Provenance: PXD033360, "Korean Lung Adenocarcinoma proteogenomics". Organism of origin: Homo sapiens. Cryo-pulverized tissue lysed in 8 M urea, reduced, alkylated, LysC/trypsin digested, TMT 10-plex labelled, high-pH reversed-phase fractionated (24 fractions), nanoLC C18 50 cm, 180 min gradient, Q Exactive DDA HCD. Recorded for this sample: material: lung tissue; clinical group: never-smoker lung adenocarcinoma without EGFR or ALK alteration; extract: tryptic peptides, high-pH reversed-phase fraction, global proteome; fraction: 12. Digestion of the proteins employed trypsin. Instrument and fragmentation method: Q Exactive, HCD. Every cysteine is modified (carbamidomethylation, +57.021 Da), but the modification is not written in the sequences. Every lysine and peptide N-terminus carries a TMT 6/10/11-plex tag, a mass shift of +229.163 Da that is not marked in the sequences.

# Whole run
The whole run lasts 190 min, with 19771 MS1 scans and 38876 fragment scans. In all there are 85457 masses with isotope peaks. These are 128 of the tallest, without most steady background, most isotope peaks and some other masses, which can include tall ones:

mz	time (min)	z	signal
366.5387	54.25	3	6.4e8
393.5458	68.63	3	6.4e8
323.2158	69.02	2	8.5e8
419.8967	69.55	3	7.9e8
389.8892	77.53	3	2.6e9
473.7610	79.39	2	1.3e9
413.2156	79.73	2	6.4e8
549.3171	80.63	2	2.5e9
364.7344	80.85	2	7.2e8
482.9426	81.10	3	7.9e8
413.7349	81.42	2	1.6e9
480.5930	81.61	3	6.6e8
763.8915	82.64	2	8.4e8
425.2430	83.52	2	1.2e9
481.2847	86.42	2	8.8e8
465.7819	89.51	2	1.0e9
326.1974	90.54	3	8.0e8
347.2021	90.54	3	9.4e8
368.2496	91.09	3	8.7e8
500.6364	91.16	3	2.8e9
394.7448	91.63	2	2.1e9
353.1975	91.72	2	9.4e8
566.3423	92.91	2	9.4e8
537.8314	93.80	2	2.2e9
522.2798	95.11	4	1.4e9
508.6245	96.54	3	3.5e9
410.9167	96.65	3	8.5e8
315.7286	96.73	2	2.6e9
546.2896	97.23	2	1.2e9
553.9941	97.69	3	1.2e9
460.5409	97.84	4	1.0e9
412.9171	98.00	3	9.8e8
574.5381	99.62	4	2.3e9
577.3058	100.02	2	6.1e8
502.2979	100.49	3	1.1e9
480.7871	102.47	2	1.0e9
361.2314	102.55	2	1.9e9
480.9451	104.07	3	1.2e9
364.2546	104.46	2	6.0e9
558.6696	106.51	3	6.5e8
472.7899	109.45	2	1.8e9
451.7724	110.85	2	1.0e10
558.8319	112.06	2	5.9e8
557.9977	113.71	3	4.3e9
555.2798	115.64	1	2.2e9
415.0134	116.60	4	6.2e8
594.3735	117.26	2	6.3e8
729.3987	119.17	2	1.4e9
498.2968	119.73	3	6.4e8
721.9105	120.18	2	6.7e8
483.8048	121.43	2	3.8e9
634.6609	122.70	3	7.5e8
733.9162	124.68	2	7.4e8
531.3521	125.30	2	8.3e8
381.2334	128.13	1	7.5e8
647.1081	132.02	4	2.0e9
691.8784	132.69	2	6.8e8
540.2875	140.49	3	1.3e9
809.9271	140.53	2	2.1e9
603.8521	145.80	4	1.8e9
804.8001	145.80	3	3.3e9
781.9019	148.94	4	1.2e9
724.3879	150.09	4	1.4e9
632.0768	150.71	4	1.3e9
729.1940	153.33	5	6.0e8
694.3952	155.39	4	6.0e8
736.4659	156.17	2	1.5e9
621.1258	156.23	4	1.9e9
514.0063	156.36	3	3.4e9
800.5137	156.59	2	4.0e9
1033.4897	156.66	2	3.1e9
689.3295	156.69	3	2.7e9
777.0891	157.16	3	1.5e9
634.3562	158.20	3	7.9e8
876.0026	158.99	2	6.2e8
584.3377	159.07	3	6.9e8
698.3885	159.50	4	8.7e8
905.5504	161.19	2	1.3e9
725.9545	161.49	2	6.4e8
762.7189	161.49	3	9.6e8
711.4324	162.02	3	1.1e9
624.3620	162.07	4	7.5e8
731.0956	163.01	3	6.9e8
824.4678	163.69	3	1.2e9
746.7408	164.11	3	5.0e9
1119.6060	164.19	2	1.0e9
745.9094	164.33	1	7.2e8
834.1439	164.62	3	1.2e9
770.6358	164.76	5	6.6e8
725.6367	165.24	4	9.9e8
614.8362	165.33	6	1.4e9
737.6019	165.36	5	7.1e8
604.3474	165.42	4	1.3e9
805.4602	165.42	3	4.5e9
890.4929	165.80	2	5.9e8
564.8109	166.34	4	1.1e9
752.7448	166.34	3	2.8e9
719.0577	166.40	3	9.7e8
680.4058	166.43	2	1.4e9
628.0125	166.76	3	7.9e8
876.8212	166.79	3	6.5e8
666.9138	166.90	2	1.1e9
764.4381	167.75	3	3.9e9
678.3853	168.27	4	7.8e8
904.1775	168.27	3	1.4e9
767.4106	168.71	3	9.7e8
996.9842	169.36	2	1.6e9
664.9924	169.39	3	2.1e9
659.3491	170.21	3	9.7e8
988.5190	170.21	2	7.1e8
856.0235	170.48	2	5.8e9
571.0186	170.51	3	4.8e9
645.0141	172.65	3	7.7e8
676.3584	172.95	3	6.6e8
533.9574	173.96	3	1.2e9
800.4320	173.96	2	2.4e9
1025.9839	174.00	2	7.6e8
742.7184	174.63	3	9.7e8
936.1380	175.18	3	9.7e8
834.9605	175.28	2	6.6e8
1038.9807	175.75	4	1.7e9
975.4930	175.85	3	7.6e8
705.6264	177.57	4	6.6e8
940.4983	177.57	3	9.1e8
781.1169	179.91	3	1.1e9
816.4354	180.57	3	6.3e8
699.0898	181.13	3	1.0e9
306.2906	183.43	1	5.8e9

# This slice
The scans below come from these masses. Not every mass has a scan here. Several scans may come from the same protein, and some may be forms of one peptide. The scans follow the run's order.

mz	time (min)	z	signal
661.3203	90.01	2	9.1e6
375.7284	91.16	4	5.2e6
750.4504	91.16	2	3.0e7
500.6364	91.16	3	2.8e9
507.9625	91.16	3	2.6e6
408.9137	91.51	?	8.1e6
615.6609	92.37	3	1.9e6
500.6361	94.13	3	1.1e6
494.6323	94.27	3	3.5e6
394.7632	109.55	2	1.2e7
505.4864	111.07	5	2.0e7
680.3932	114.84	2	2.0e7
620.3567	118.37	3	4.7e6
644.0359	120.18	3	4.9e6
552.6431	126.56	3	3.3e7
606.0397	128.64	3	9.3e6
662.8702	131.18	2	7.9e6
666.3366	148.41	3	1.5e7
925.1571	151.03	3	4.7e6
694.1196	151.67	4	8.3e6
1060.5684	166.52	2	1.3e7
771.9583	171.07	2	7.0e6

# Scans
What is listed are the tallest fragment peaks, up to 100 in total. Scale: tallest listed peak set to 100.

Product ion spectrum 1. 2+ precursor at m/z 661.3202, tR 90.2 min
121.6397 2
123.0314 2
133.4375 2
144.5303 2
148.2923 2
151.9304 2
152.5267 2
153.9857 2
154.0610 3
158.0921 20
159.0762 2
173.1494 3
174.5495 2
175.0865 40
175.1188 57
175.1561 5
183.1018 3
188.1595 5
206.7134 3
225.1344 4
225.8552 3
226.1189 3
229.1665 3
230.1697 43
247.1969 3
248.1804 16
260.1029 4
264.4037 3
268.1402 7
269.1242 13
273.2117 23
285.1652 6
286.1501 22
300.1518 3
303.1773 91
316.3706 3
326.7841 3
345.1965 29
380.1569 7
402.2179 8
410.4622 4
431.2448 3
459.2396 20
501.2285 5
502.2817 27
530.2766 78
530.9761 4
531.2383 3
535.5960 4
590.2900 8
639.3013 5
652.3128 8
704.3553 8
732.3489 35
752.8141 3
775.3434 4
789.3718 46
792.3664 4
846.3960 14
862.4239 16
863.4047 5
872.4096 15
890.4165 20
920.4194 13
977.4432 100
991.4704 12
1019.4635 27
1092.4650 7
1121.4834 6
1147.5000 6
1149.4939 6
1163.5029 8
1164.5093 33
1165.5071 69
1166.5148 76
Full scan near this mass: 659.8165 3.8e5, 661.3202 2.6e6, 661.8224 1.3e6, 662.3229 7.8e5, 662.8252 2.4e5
Marked peaks:
175.1188: y1 +R
303.1773: y2 +Q
590.2900: y5 +GTE
792.3664: y6 +W[Oxidation]
863.4047: y7 +A
920.4194: y8 +G
977.4432: y9 +G
345.1965: b1 +D
402.2179: b2 +G
459.2396: b3 +G
530.2766: b4 +A
732.3489: b5 +W[Oxidation]
789.3718: b6 +G
890.4165: b7 +T
1019.4635: b8 +E
158.0921: y1-NH3
285.1652: y2-H2O
286.1501: y2-NH3
775.3434: y6-NH3
872.4096: b7-H2O
431.2448: a3
502.2817: a4
704.3553: a5
862.4239: a7
991.4704: a8
652.3128: p-H2O 2+
159.0762: int. GT
260.1029: int. W[Oxidation]G
230.1697: tag ion
Proposed peptides:
1) DGGAW[Oxidation]GTEQR: highly likely, 90%
From: Galectin-1 (LGALS1, P09382)

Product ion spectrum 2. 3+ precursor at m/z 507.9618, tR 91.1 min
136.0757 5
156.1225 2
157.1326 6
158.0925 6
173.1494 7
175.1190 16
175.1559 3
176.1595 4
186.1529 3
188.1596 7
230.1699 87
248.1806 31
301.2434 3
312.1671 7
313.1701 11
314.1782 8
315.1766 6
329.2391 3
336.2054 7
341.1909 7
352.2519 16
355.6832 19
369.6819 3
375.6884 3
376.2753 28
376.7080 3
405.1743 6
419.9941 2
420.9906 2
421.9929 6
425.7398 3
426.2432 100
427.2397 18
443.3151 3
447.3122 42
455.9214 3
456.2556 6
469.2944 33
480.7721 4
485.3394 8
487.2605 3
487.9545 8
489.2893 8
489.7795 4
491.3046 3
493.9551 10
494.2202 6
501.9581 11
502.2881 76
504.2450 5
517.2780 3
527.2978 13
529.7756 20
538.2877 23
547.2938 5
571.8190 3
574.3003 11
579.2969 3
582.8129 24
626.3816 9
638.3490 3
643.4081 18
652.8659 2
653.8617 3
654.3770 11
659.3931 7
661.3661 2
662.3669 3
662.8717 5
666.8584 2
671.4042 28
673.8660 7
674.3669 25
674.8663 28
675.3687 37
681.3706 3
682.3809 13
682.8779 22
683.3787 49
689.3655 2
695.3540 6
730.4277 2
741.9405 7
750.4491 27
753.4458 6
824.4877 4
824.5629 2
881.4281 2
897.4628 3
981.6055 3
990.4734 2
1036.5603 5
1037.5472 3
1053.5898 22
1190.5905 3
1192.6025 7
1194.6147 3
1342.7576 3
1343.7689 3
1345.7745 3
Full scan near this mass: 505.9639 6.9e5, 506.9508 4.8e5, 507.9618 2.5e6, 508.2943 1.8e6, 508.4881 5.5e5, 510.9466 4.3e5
Marked peaks:
376.2753: y1 +K
447.3122: y2 +A
681.3706: y4 +PD[Cation:Na]
341.1909: y4 2+
376.7080: y5 2+ +A
426.2432: y6 2+ +V
1037.5472: y8 +GE
329.2391: b1 +V
485.3394: b2 +R
671.4042: b4 +GE
336.2054: b4 2+
538.2877: b8 2+
654.3770: b4-NH3
753.4458: b5-NH3
824.4877: b6-NH3
529.7756: b8-NH3 2+
301.2434: a1
643.4081: a4
501.9581: p-H2O 3+
502.2881: p-NH3 3+
405.1743: int. VAPD[Cation:Na]
230.1699: tag ion
Proposed peptides:
1) VRGEVAPDAK plus a sodium ion in place of a proton (+21.982 Da), site not determined: highly likely, 90%
From: Galectin-1 (LGALS1, P09382)

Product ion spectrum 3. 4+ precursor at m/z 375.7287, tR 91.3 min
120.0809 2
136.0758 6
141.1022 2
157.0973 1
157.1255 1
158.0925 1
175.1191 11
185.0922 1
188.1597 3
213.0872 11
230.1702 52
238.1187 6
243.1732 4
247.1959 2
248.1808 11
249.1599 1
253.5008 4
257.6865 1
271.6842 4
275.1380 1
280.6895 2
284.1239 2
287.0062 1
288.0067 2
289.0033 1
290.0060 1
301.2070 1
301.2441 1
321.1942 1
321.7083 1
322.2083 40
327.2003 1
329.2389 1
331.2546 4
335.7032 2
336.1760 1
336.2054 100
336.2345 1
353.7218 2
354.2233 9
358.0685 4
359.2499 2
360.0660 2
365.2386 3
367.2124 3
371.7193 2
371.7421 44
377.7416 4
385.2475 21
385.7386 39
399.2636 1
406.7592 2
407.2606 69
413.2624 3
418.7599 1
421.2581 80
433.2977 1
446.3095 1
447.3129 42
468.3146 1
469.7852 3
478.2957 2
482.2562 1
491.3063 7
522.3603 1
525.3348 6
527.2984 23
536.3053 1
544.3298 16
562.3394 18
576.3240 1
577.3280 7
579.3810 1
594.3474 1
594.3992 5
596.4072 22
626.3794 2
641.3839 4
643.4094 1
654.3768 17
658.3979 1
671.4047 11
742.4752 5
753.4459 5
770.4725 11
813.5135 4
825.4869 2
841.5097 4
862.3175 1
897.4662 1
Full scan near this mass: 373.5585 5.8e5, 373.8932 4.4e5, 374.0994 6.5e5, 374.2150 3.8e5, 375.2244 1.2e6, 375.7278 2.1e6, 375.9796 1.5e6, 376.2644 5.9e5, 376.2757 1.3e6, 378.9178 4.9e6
Against scan 2, the neutral mass is about 21.98 Da lighter. Recurring here: scan 2's b1, b4, b4 2+ and y2. Moved by the same mass, divided by the ion's charge: scan 2's b8 2+ to 527.2984.
Marked peaks:
447.3129: y2 +AK
562.3394: y3 +D
329.2389: b1 +V
243.1732: b2 2+ +R
271.6842: b3 2+ +G
671.4047: b4 +E
336.2054: b4 2+
770.4725: b5 +V
385.7386: b5 2+
841.5097: b6 +A
421.2581: b6 2+
469.7852: b7 2+ +P
527.2984: b8 2+ +D
359.2499: y1-NH3
544.3298: y3-H2O
641.3839: y4-H2O
321.1942: y4-H2O 2+
577.3280: y9-H2O 2+
468.3146: b2-NH3
525.3348: b3-NH3
654.3768: b4-NH3
327.2003: b4-H2O 2+
753.4459: b5-NH3
301.2441: a1
643.4094: a4
742.4752: a5
813.5135: a6
185.0922: int. PD-CO
213.0872: int. PD
284.1239: int. APD
230.1702: tag ion
Proposed peptides:
1) VRGEVAPDAK: almost certain, 99%
From: Galectin-1 (LGALS1, P09382)

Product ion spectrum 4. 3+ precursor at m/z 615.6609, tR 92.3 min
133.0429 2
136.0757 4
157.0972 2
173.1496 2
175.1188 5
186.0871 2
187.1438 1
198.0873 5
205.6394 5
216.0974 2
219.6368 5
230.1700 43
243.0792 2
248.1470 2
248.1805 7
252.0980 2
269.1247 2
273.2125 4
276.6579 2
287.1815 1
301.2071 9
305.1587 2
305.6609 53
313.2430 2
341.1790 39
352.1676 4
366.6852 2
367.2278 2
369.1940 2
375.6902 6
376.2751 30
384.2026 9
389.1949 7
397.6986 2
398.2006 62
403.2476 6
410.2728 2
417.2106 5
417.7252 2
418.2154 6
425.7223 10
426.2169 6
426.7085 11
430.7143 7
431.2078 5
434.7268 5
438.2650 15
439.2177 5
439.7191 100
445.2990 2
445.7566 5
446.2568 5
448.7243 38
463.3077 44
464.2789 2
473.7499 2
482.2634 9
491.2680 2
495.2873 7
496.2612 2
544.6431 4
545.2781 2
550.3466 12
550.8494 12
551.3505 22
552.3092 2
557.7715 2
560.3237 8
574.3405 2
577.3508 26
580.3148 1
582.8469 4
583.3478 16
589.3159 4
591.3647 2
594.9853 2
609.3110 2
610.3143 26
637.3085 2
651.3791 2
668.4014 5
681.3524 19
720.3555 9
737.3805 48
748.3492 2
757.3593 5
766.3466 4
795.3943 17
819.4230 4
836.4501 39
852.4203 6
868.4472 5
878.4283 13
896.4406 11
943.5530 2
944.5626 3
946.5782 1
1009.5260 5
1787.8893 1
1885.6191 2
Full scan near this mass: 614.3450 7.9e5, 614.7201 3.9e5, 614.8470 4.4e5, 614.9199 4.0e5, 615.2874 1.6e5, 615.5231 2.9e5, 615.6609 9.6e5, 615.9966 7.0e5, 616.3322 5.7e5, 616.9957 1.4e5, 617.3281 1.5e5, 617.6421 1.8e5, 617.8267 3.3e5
Marked peaks:
376.2751: y1 +K
463.3077: y2 +S
577.3508: y3 +N
737.3805: y4 +C
369.1940: y4 2+
836.4501: y5 +V
301.2071: b1 +A
438.2650: b2 +H
219.6368: b2 2+
495.2873: b3 +G
248.1470: b3 2+
610.3143: b4 +D
305.6609: b4 2+
681.3524: b5 +A
341.1790: b5 2+
795.3943: b6 +N
398.2006: b6 2+
896.4406: b7 +T
448.7243: b7 2+
1009.5260: b8 +I
445.2990: y2-H2O
560.3237: y3-NH3
720.3555: y4-NH3
819.4230: y5-NH3
389.1949: b6-H2O 2+
878.4283: b7-H2O
439.7191: b7-H2O 2+
496.2612: b8-H2O 2+
273.2125: a1
410.2728: a2
868.4472: a7
186.0871: int. AN
198.0873: int. NT-H2O
216.0974: int. NT
133.0429: imm C(cam)
230.1700: tag ion
Proposed peptides:
1) AHGDANTIVCNSK: almost certain, 99%
From: Galectin-1 (LGALS1, P09382)

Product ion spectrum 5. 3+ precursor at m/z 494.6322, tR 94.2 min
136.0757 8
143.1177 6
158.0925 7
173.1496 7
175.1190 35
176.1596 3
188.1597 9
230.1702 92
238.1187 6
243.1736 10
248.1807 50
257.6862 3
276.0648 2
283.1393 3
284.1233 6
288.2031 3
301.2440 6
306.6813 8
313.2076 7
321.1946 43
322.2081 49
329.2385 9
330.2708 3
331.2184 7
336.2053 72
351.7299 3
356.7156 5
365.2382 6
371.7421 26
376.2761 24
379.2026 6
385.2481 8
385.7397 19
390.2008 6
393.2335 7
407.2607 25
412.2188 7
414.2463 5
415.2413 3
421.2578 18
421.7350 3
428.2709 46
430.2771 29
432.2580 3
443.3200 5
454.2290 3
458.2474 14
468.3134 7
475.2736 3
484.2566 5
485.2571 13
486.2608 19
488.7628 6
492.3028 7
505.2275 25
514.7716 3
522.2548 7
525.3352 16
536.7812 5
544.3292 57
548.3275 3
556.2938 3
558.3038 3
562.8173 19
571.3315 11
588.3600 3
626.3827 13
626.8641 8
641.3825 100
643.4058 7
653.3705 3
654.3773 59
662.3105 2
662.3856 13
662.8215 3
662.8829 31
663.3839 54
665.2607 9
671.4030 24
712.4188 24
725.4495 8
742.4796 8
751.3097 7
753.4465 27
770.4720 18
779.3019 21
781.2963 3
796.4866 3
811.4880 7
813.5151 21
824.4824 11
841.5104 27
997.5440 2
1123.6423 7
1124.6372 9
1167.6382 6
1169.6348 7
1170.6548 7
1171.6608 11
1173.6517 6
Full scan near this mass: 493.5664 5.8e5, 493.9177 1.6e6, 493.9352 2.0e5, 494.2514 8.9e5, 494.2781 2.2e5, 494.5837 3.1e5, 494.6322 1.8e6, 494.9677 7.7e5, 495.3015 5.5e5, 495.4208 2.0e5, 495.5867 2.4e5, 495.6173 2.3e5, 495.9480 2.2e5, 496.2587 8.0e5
Against scan 3, the neutral mass is about 18.01 Da lighter. Recurring here: that scan's b1, b2 2+, b4, b4 2+, b5, b5 2+, b6 and b6 2+. Moved by the same mass: that scan's y3 to 544.3292.
Marked peaks:
376.2761: y1 +K
544.3292: y3 +D[Dehydrated]A
641.3825: y4 +P
321.1946: y4 2+
712.4188: y5 +A
356.7156: y5 2+
811.4880: y6 +V
997.5440: y8 +GE
329.2385: b1 +V
243.1736: b2 2+ +R
671.4030: b4 +GE
336.2053: b4 2+
770.4720: b5 +V
385.7397: b5 2+
841.5104: b6 +A
421.2578: b6 2+
468.3134: b2-NH3
525.3352: b3-NH3
654.3773: b4-NH3
753.4465: b5-NH3
824.4824: b6-NH3
301.2440: a1
643.4058: a4
742.4796: a5
813.5151: a6
230.1702: tag ion
Proposed peptides:
1) VRGEVAPD[Dehydrated]AK: highly likely, 85%
From: Galectin-1 (LGALS1, P09382)

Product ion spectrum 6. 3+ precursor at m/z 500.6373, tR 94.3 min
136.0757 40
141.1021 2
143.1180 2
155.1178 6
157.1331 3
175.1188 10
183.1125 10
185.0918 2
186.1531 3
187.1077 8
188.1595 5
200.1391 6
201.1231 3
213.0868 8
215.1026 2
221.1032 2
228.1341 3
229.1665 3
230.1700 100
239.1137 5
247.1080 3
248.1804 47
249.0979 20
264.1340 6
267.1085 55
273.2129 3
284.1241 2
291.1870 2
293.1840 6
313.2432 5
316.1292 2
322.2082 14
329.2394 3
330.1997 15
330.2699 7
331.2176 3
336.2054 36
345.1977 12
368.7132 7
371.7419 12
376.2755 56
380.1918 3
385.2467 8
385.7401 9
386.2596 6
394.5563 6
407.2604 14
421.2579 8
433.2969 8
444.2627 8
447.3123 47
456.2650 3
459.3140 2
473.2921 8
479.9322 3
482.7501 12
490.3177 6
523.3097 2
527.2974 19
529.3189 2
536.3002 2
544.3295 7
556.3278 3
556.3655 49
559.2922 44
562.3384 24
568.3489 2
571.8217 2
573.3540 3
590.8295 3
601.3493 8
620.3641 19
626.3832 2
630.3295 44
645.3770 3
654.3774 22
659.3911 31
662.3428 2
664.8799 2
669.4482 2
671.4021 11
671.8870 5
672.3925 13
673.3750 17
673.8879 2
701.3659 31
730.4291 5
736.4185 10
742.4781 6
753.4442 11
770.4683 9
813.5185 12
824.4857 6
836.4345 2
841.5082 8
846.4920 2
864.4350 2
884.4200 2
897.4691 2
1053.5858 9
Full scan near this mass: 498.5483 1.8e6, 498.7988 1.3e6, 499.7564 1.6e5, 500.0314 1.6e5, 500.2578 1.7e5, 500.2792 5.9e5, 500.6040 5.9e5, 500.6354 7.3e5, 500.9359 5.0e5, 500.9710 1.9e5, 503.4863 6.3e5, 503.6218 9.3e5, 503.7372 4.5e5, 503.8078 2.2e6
The same neutral mass as scan 3, at another charge, but 3 min later. The peaks in common include scan 3's b4 2+, b5, b5 2+, b6, b6 2+, b8 2+, y2 and y3.
Marked peaks:
376.2755: y1 +K
447.3123: y2 +A
562.3384: y3 +D
659.3911: y4 +P
330.1997: y4 2+
730.4291: y5 +A
329.2394: b1 +V
671.4021: b4 +RGE
336.2054: b4 2+
770.4683: b5 +V
385.7401: b5 2+
841.5082: b6 +A
421.2579: b6 2+
1053.5858: b8 +PD
527.2974: b8 2+
544.3295: y3-H2O
654.3774: b4-NH3
753.4442: b5-NH3
824.4857: b6-NH3
742.4781: a5
813.5185: a6
284.1241: int. APD
230.1700: tag ion
Proposed peptides:
1) VRGEVAPDAK: almost certain, 98%
From: Galectin-1 (LGALS1, P09382)

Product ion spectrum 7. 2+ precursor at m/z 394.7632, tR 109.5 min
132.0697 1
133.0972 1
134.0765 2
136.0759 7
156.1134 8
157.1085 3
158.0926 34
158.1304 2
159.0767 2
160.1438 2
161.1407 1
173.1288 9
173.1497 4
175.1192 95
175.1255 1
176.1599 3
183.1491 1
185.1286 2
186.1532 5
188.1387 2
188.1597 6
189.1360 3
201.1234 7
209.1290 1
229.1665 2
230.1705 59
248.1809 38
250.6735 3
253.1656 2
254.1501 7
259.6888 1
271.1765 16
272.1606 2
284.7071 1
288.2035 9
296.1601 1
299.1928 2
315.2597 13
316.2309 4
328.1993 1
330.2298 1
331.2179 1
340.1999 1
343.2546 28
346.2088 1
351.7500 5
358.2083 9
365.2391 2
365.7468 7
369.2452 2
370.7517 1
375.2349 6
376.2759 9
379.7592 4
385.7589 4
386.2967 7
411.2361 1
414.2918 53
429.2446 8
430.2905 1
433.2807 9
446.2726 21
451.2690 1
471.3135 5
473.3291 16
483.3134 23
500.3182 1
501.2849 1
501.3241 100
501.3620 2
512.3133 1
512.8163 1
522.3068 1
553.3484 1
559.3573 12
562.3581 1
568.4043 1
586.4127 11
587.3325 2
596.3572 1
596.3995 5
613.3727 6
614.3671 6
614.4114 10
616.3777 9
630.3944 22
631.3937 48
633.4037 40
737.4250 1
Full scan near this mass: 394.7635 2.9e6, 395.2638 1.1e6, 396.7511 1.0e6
Marked peaks: none made
Proposed peptides: unidentified

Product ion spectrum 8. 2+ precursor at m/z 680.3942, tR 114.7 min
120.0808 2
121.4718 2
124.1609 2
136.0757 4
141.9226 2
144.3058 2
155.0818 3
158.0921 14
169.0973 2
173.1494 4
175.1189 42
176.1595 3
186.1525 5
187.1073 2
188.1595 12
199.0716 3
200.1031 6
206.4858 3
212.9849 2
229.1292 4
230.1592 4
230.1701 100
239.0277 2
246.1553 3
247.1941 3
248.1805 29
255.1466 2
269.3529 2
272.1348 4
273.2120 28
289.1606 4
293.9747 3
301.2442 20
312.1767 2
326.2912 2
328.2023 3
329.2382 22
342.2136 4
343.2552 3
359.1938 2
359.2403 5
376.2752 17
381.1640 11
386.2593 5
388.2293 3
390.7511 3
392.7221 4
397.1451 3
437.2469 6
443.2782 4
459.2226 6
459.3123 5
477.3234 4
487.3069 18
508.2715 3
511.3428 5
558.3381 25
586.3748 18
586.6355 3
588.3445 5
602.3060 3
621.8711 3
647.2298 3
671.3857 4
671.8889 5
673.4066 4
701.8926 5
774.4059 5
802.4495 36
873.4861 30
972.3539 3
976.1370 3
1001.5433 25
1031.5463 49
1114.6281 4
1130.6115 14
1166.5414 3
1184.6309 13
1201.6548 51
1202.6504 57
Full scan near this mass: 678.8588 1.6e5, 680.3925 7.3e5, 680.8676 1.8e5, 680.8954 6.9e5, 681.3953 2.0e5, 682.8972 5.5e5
Marked peaks:
175.1189: y1 +R
246.1553: y2 +A
359.2403: y3 +L
558.3381: y5 +AQ
774.4059: y7 +SE
437.2469: y8 2+ +V
1031.5463: y10 +GT
329.2382: b1 +V
386.2593: b2 +G
487.3069: b3 +T
586.3748: b4 +V
673.4066: b5 +S
802.4495: b6 +E
873.4861: b7 +A
1001.5433: b8 +Q
1114.6281: b9 +L
158.0921: y1-NH3
229.1292: y2-NH3
342.2136: y3-NH3
301.2442: a1
459.3123: a3
671.3857: p-H2O 2+
169.0973: int. VS-H2O
187.1073: int. VS
200.1031: int. AQ
230.1701: tag ion
671.8889: p-H2O 2+ M+1
Proposed peptides:
1) VGTVSEAQLAR: almost certain, 99%
From: Myoferlin (MYOF, Q9NZM1)

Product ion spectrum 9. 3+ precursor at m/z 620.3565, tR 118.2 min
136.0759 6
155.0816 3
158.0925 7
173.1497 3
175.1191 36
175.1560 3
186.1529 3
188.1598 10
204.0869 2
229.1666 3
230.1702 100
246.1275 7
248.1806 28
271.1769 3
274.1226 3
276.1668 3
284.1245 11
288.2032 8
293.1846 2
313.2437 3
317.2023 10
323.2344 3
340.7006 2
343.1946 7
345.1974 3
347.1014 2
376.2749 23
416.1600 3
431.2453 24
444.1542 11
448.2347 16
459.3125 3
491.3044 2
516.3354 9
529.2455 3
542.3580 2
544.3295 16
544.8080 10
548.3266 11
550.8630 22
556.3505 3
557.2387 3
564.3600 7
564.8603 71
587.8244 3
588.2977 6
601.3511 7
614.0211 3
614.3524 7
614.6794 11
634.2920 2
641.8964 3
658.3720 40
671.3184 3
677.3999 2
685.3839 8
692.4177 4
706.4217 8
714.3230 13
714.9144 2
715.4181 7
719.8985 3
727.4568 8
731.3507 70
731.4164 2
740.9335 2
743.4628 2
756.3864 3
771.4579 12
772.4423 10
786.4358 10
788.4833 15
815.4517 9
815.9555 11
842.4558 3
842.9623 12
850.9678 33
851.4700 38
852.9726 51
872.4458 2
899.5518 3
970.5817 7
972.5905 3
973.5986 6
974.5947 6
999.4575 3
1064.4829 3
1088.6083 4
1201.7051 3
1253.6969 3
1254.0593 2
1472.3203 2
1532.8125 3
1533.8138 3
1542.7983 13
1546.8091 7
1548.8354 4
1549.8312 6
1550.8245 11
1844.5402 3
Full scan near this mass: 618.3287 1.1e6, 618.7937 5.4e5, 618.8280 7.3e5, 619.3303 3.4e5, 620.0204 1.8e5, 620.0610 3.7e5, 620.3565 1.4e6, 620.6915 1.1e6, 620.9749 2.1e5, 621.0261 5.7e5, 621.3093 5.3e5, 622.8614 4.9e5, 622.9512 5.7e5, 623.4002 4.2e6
Marked peaks:
175.1191: y1 +R
288.2032: y2 +L
448.2347: y3 +C
634.2920: y5 +GE
731.3507: y6 +P
1088.6083: y7 +K
544.8080: y7 2+
601.3511: y8 2+ +L
714.9144: y10 2+ +LN
317.2023: b1 +S
431.2453: b2 +N
544.3295: b3 +L
658.3720: b4 +N
771.4579: b5 +L
564.8603: b6 2+ +K
641.8964: b8 2+ +PG
706.4217: b9 2+ +E
786.4358: b10 2+ +C
158.0925: y1-NH3
271.1769: y2-NH3
714.3230: y6-NH3
556.3505: b6-NH3 2+
516.3354: a3
743.4628: a5
614.3524: p-H2O 3+
614.6794: p-NH3 3+
155.0816: int. PG
246.1275: int. CL-CO
274.1226: int. CL
284.1245: int. PGE
347.1014: int. GEC
444.1542: int. PGEC
557.2387: int. PGECL
230.1702: tag ion
Proposed peptides:
1) SNLNLKPGECLR: almost certain, 99%
From: Galectin-1 (LGALS1, P09382)

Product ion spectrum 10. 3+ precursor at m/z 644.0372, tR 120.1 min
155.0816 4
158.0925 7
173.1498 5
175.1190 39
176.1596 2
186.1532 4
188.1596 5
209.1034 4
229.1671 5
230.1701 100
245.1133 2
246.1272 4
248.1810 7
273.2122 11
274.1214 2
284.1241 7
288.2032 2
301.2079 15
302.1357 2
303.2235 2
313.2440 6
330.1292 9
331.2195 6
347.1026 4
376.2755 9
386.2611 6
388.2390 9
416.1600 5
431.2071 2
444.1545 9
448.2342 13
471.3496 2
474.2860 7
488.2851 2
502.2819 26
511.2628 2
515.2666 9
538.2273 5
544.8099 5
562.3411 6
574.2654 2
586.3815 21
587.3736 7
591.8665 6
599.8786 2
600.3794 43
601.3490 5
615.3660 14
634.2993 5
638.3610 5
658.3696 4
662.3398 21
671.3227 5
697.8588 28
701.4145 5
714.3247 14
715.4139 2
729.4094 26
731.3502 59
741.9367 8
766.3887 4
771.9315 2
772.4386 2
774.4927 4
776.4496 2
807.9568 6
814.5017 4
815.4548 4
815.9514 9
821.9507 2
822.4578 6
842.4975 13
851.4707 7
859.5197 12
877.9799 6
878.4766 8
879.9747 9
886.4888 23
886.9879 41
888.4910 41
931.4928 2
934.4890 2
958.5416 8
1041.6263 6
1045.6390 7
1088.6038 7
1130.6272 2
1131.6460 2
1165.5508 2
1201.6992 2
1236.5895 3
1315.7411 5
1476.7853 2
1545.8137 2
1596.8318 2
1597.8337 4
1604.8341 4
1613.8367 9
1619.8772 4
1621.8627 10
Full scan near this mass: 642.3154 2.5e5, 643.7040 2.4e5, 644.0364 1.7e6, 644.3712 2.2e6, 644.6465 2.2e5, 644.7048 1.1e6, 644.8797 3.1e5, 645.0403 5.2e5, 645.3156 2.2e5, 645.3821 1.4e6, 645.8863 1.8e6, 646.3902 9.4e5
Compared with scan 9, this peptide measures about 71.04 Da heavier. The peaks in common include scan 9's y1, y2, y3, y5, y6, y7, y7 2+ and y8 2+. Shifted by that mass: scan 9's b1 to 388.2390 (b2 here), b2 to 502.2819 (b3 here), b3 to 615.3660 (b4 here), b4 to 729.4094 (b5 here), b5 to 842.4975 (b6 here).
Marked peaks:
175.1190: y1 +R
288.2032: y2 +L
448.2342: y3 +C
634.2993: y5 +GE
731.3502: y6 +P
1088.6038: y7 +K
544.8099: y7 2+
1201.6992: y8 +L
601.3490: y8 2+
1315.7411: y9 +N
658.3696: y9 2+
771.9315: y11 2+ +NL
815.4548: y12 2+ +S
301.2079: b1 +A
388.2390: b2 +S
502.2819: b3 +N
615.3660: b4 +L
729.4094: b5 +N
842.4975: b6 +L
600.3794: b7 2+ +K
741.9367: b10 2+ +PGE
821.9507: b11 2+ +C
158.0925: y1-NH3
431.2071: y3-NH3
714.3247: y6-NH3
591.8665: b7-NH3 2+
273.2122: a1
474.2860: a3
587.3736: a4
701.4145: a5
814.5017: a6
638.3610: p-NH3 3+
284.1241: int. PGE
347.1026: int. GEC
444.1545: int. PGEC
230.1701: tag ion
772.4386: y11 2+ M+1
Proposed peptides:
1) ASNLNLKPGECLR: almost certain, 99%
From: Galectin-1 (LGALS1, P09382)

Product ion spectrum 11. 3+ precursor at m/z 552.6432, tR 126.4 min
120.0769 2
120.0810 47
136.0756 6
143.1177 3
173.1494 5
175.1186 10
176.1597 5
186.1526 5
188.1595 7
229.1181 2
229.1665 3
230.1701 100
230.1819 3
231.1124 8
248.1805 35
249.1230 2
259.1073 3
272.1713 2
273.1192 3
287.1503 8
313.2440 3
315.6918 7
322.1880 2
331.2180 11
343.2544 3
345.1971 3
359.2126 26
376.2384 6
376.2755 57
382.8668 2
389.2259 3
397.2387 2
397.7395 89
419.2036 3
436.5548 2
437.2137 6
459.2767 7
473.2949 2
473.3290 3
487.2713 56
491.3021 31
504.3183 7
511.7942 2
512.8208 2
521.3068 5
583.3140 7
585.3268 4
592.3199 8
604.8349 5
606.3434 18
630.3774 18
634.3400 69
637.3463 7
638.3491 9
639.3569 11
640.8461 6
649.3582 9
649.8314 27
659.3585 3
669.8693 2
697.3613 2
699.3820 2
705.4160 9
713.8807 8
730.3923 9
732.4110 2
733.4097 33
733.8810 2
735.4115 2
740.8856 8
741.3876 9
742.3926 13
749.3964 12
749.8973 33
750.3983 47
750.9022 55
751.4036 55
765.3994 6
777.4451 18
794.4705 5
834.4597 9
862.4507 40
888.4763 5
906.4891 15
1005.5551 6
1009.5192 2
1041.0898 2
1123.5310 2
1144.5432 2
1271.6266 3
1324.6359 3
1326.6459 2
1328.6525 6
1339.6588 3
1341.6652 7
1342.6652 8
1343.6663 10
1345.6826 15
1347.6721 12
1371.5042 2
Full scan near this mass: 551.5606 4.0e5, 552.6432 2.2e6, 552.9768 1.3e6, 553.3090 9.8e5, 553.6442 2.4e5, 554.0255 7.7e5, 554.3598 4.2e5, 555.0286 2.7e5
Marked peaks:
376.2755: y1 +K
491.3021: y2 +D
794.4705: y4 +FR
397.7395: y4 2+
511.7942: y6 2+ +VE
585.3268: y7 2+ +F
649.3582: y8 2+ +Q
359.2126: b1 +E
487.2713: b2 +Q
634.3400: b3 +F
733.4097: b4 +V
862.4507: b5 +E
1009.5192: b6 +F
583.3140: b7 2+ +R
473.2949: y2-H2O
630.3774: y3-NH3
315.6918: y3-NH3 2+
777.4451: y4-NH3
389.2259: y4-NH3 2+
906.4891: y5-NH3
1005.5551: y6-NH3
640.8461: y8-NH3 2+
331.2180: a1
459.2767: a2
606.3434: a3
705.4160: a4
834.4597: a5
229.1181: int. VE
419.2036: int. FRD
120.0810: imm F
230.1701: tag ion
Proposed peptides:
1) EQFVEFRDK: almost certain, 99%
From: Calumenin (CALU, O43852)

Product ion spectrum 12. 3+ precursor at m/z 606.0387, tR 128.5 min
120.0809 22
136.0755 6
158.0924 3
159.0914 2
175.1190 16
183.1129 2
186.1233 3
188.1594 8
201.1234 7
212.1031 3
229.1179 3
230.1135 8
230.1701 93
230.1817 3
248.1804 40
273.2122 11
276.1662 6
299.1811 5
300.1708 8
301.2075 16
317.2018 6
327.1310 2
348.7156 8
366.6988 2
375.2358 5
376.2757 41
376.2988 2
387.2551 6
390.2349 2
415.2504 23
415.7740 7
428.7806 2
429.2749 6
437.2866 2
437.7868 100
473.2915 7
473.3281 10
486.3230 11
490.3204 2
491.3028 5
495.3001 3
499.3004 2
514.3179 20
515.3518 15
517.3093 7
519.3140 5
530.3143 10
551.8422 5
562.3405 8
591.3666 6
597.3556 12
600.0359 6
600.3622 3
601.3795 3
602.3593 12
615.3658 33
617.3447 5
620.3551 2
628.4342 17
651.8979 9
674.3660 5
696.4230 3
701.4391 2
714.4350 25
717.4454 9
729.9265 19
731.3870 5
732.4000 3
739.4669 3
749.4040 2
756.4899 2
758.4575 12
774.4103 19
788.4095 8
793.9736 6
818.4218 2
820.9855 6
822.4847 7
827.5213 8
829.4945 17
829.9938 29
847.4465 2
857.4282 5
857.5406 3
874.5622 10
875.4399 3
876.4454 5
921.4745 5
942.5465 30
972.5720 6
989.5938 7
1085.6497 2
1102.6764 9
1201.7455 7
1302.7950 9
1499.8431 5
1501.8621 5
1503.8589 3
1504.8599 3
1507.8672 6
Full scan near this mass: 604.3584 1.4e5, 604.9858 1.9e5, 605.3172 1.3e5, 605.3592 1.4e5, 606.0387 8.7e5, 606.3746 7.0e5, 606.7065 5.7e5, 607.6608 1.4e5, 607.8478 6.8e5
Marked peaks:
376.2757: y1 +K
874.5622: y5
437.7868: y5 2+
989.5938: y6 +D
495.3001: y6 2+
1102.6764: y7 +L
551.8422: y7 2+
1201.7455: y8 +V
601.3795: y8 2+
1302.7950: y9 +T
651.8979: y9 2+
701.4391: y10 2+ +V
758.4575: y11 2+ +N
301.2075: b1 +A
415.2504: b2 +N
514.3179: b3 +V
615.3658: b4 +T
714.4350: b5 +V
827.5213: b6 +L
942.5465: b7 +D
515.3518: y2-NH3
628.4342: y3-NH3
756.4899: y4-NH3
857.5406: y5-NH3
428.7806: y5-H2O 2+
429.2749: y5-NH3 2+
972.5720: y6-NH3
1085.6497: y7-NH3
597.3556: b4-H2O
696.4230: b5-H2O
273.2122: a1
387.2551: a2
486.3230: a3
600.0359: p-H2O 3+
600.3622: p-NH3 3+
183.1129: int. VT-H2O
201.1234: int. VT
212.1031: int. TQ-H2O
229.1179: int. LD
230.1135: int. TQ
499.3004: int. TQIR
230.1701: tag ion
Proposed peptides:
1) ANVTVLDTQIRK: almost certain, 99%
From: Myoferlin (MYOF, Q9NZM1)

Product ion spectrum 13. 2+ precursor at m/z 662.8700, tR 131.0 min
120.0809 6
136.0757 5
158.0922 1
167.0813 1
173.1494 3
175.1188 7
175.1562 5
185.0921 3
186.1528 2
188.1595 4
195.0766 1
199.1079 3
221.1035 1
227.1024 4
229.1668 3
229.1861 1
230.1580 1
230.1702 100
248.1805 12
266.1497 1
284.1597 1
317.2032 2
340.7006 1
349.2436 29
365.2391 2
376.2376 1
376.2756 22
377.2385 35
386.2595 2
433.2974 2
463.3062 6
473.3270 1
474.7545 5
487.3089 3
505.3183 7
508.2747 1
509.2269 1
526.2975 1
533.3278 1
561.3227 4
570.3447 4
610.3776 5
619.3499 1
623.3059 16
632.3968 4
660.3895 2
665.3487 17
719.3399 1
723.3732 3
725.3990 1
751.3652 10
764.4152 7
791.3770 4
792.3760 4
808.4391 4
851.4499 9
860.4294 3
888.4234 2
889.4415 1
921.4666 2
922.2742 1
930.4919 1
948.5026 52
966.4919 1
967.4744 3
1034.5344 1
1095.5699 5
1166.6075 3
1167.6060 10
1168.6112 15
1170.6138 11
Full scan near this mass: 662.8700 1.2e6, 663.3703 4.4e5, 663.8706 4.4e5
Marked peaks:
376.2756: y1 +K
505.3183: y2 +E
665.3487: y3 +C
764.4152: y4 +V
851.4499: y5 +S
948.5026: y6 +P
474.7545: y6 2+
377.2385: b1 +F
561.3227: b3 +PS
660.3895: b4 +V
487.3089: y2-H2O
930.4919: y6-H2O
349.2436: a1
533.3278: a3
632.3968: a4
167.0813: int. PS-H2O
185.0921: int. PS
266.1497: int. PSV-H2O
284.1597: int. PSV
120.0809: imm F
230.1702: tag ion
Proposed peptides:
1) FPSVCEK: almost certain, 99%
From: Myoferlin (MYOF, Q9NZM1)

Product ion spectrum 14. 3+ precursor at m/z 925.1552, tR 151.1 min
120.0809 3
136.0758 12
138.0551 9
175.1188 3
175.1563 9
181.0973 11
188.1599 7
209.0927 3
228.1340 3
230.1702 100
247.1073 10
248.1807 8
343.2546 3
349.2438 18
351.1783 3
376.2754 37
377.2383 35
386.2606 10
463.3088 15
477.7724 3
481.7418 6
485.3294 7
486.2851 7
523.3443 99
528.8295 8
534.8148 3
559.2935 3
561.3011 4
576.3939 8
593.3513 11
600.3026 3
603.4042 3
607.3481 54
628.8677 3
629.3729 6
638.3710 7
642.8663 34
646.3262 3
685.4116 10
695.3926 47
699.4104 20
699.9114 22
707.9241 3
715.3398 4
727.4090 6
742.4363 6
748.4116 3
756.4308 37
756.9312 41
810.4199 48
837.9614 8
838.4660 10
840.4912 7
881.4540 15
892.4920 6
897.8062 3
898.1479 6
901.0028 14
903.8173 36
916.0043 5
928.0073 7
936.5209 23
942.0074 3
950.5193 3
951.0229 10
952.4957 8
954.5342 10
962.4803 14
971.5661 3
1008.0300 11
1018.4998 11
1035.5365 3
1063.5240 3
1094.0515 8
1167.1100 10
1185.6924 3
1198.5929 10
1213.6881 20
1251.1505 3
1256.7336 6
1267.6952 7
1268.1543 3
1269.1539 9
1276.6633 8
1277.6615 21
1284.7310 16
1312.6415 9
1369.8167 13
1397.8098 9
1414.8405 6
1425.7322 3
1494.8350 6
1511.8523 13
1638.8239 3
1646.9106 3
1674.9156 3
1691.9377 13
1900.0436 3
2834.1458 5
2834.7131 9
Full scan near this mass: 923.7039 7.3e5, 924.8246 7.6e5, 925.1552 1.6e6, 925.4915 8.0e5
Marked peaks:
376.2754: y1 +K
523.3443: y2 +F
638.3710: y3 +D
695.3926: y4 +G
810.4199: y5 +D
881.4540: y6 +A
952.4957: y7 +A
377.2383: b1 +F
971.5661: b6
486.2851: b6 2+
1213.6881: b8 +LE
607.3481: b8 2+
1284.7310: b9 +A
642.8663: b9 2+
1397.8098: b10 +I
699.4104: b10 2+
1511.8523: b11 +N
756.4308: b11 2+
1674.9156: b12 +Y
837.9614: b12 2+
1035.5365: y8-CH4SO
1198.5929: y9-CH4SO
1312.6415: y10-CH4SO
727.4090: b4-NH3
840.4912: b5-NH3
954.5342: b6-NH3
477.7724: b6-NH3 2+
1267.6952: b9-NH3
1494.8350: b11-NH3
349.2438: a1
1185.6924: a8
1256.7336: a9
1369.8167: a10
1646.9106: a12
903.8173: p-CH4SO 3+
228.1340: int. LN
120.0809: imm F
136.0758: imm Y
230.1702: tag ion
699.9114: b10 2+ M+1
756.9312: b11 2+ M+1
838.4660: b12 2+ M+1
Proposed peptides:
1) FPNRLNLEAINYM[Oxidation]AADGDFK: almost certain, 99%
From: Galectin-1 (LGALS1, P09382)

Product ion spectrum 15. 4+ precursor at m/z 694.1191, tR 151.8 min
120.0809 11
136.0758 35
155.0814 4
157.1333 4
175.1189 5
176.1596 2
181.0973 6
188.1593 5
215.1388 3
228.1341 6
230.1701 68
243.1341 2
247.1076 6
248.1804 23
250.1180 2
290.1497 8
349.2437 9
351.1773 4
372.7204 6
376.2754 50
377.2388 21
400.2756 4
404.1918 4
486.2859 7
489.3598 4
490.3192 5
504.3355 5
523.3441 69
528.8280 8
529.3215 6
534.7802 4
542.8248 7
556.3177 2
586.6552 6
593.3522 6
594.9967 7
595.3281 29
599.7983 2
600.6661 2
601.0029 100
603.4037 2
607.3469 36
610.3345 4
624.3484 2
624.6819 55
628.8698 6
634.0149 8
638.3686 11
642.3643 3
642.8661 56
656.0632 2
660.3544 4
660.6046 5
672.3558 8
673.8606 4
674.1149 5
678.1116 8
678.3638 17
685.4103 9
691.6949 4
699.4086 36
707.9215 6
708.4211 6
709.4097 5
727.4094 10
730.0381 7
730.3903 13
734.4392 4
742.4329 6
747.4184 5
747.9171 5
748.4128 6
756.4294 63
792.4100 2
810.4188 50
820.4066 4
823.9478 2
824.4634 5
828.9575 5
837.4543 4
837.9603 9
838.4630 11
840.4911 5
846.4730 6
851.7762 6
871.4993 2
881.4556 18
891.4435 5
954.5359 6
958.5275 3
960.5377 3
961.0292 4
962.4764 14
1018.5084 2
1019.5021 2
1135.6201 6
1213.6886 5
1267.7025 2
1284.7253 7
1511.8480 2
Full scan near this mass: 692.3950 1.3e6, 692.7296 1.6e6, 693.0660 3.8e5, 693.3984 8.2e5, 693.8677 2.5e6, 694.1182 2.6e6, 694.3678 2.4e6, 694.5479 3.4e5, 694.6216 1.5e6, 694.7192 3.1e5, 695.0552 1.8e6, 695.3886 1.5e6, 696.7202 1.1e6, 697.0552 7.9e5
Same neutral mass as scan 14, in a different charge state. Shared peaks include that scan's b11, b11 2+, b12 2+, y1, y2, y3, y5 and y6.
Marked peaks:
376.2754: y1 +K
523.3441: y2 +F
638.3686: y3 +D
810.4188: y5 +DG
881.4556: y6 +A
377.2388: b1 +F
372.7204: b4 2+ +PNR
486.2859: b6 2+ +LN
542.8248: b7 2+ +L
1213.6886: b8 +E
607.3469: b8 2+
1284.7253: b9 +A
642.8661: b9 2+
699.4086: b10 2+ +I
1511.8480: b11 +N
756.4294: b11 2+
837.9603: b12 2+ +Y
678.3638: y4-NH3
792.4100: y5-H2O
727.4094: b4-NH3
840.4911: b5-NH3
954.5359: b6-NH3
1267.7025: b9-NH3
747.4184: b11-H2O 2+
747.9171: b11-NH3 2+
828.9575: b12-H2O 2+
349.2437: a1
678.1116: p-CH4SO 4+
215.1388: int. LE-CO
228.1341: int. LN
243.1341: int. LE
595.3281: int. PNRLN
120.0809: imm F
136.0758: imm Y
230.1701: tag ion
748.4128: b11-NH3 2+ M+1
838.4630: b12 2+ M+1
Proposed peptides:
1) FPNRLNLEAINYM[Oxidation]AADGDFK: highly likely, 90%
From: Galectin-1 (LGALS1, P09382)

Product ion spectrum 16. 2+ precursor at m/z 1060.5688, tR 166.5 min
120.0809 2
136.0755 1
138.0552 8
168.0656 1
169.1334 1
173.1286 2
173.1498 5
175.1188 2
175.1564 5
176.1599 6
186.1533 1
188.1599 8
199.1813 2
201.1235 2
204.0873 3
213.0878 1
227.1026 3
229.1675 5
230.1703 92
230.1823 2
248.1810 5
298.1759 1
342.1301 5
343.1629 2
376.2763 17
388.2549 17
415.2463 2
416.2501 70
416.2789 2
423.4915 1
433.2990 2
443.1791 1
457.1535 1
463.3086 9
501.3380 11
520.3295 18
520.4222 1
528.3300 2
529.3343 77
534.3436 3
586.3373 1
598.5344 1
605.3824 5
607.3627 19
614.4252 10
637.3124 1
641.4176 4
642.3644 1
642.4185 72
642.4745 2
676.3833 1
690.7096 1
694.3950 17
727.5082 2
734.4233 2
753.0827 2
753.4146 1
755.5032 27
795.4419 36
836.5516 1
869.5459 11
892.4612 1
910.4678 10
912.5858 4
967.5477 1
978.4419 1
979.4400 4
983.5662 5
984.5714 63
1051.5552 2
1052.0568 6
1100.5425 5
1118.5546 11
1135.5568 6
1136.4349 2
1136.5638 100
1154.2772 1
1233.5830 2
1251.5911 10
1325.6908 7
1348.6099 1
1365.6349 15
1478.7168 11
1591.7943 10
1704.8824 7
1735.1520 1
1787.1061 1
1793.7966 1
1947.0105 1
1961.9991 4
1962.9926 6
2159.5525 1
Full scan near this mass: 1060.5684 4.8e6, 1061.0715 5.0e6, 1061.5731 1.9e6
Marked peaks:
376.2763: y1 +K
463.3086: y2 +S
520.3295: y3 +G
607.3627: y4 +S
694.3950: y5 +S
795.4419: y6 +T
910.4678: y7 +D
1136.5638: y9 +PE
1251.5911: y10 +D
1365.6349: y11 +N
1478.7168: y12 +L
1591.7943: y13 +L
1704.8824: y14 +L
416.2501: b1 +W
529.3343: b2 +L
642.4185: b3 +L
755.5032: b4 +L
869.5459: b5 +N
984.5714: b6 +D
1325.6908: b9 +PED
676.3833: y5-H2O
892.4612: y7-H2O
1118.5546: y9-H2O
1233.5830: y10-H2O
1348.6099: y11-NH3
967.5477: b6-NH3
388.2549: a1
501.3380: a2
614.4252: a3
727.5082: a4
1051.5552: p-H2O 2+
1052.0568: p-NH3 2+
213.0878: int. DP
227.1026: int. PE
342.1301: int. DPE
343.1629: int. LND
443.1791: int. PEDT
457.1535: int. DPED
230.1703: tag ion
Proposed peptides:
1) WLLLNDPEDTSSGSK: almost certain, 99%
From: Myoferlin (MYOF, Q9NZM1)

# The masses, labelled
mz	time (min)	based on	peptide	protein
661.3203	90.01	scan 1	DGGAW[Oxidation]GTEQR	LGALS1
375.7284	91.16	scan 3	VRGEVAPDAK	LGALS1
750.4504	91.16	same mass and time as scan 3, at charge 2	VRGEVAPDAK	LGALS1
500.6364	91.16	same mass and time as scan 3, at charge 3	VRGEVAPDAK	LGALS1
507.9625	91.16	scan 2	VRGEVAPDAK with a sodium ion in place of a proton (+21.982 Da) (unlocalised)	LGALS1
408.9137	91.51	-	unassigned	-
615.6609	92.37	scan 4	AHGDANTIVCNSK	LGALS1
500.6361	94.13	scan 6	VRGEVAPDAK	LGALS1
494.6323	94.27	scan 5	VRGEVAPD[Dehydrated]AK	LGALS1
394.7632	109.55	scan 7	unassigned	-
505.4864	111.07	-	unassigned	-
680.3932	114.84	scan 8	VGTVSEAQLAR	MYOF
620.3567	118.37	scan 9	SNLNLKPGECLR	LGALS1
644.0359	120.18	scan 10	ASNLNLKPGECLR	LGALS1
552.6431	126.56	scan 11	EQFVEFRDK	CALU
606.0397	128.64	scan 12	ANVTVLDTQIRK	MYOF
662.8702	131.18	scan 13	FPSVCEK	MYOF
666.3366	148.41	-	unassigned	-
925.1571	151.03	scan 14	FPNRLNLEAINYM[Oxidation]AADGDFK	LGALS1
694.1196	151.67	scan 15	FPNRLNLEAINYM[Oxidation]AADGDFK	LGALS1
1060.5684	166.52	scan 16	WLLLNDPEDTSSGSK	MYOF
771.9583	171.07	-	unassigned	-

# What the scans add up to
- Scans 1, 2, 3, 4, 5, 6, 9, 10, 14 and 15: 6 peptides of Galectin-1 (LGALS1, P09382). These scans cover residues 7-29, 52-74 and 109-128 of its 135 residues.
- Scans 8, 12, 13 and 16: 4 peptides of Myoferlin (MYOF, Q9NZM1). These scans cover residues 170-180, 299-313, 431-437 and 713-724 of its 2061 residues.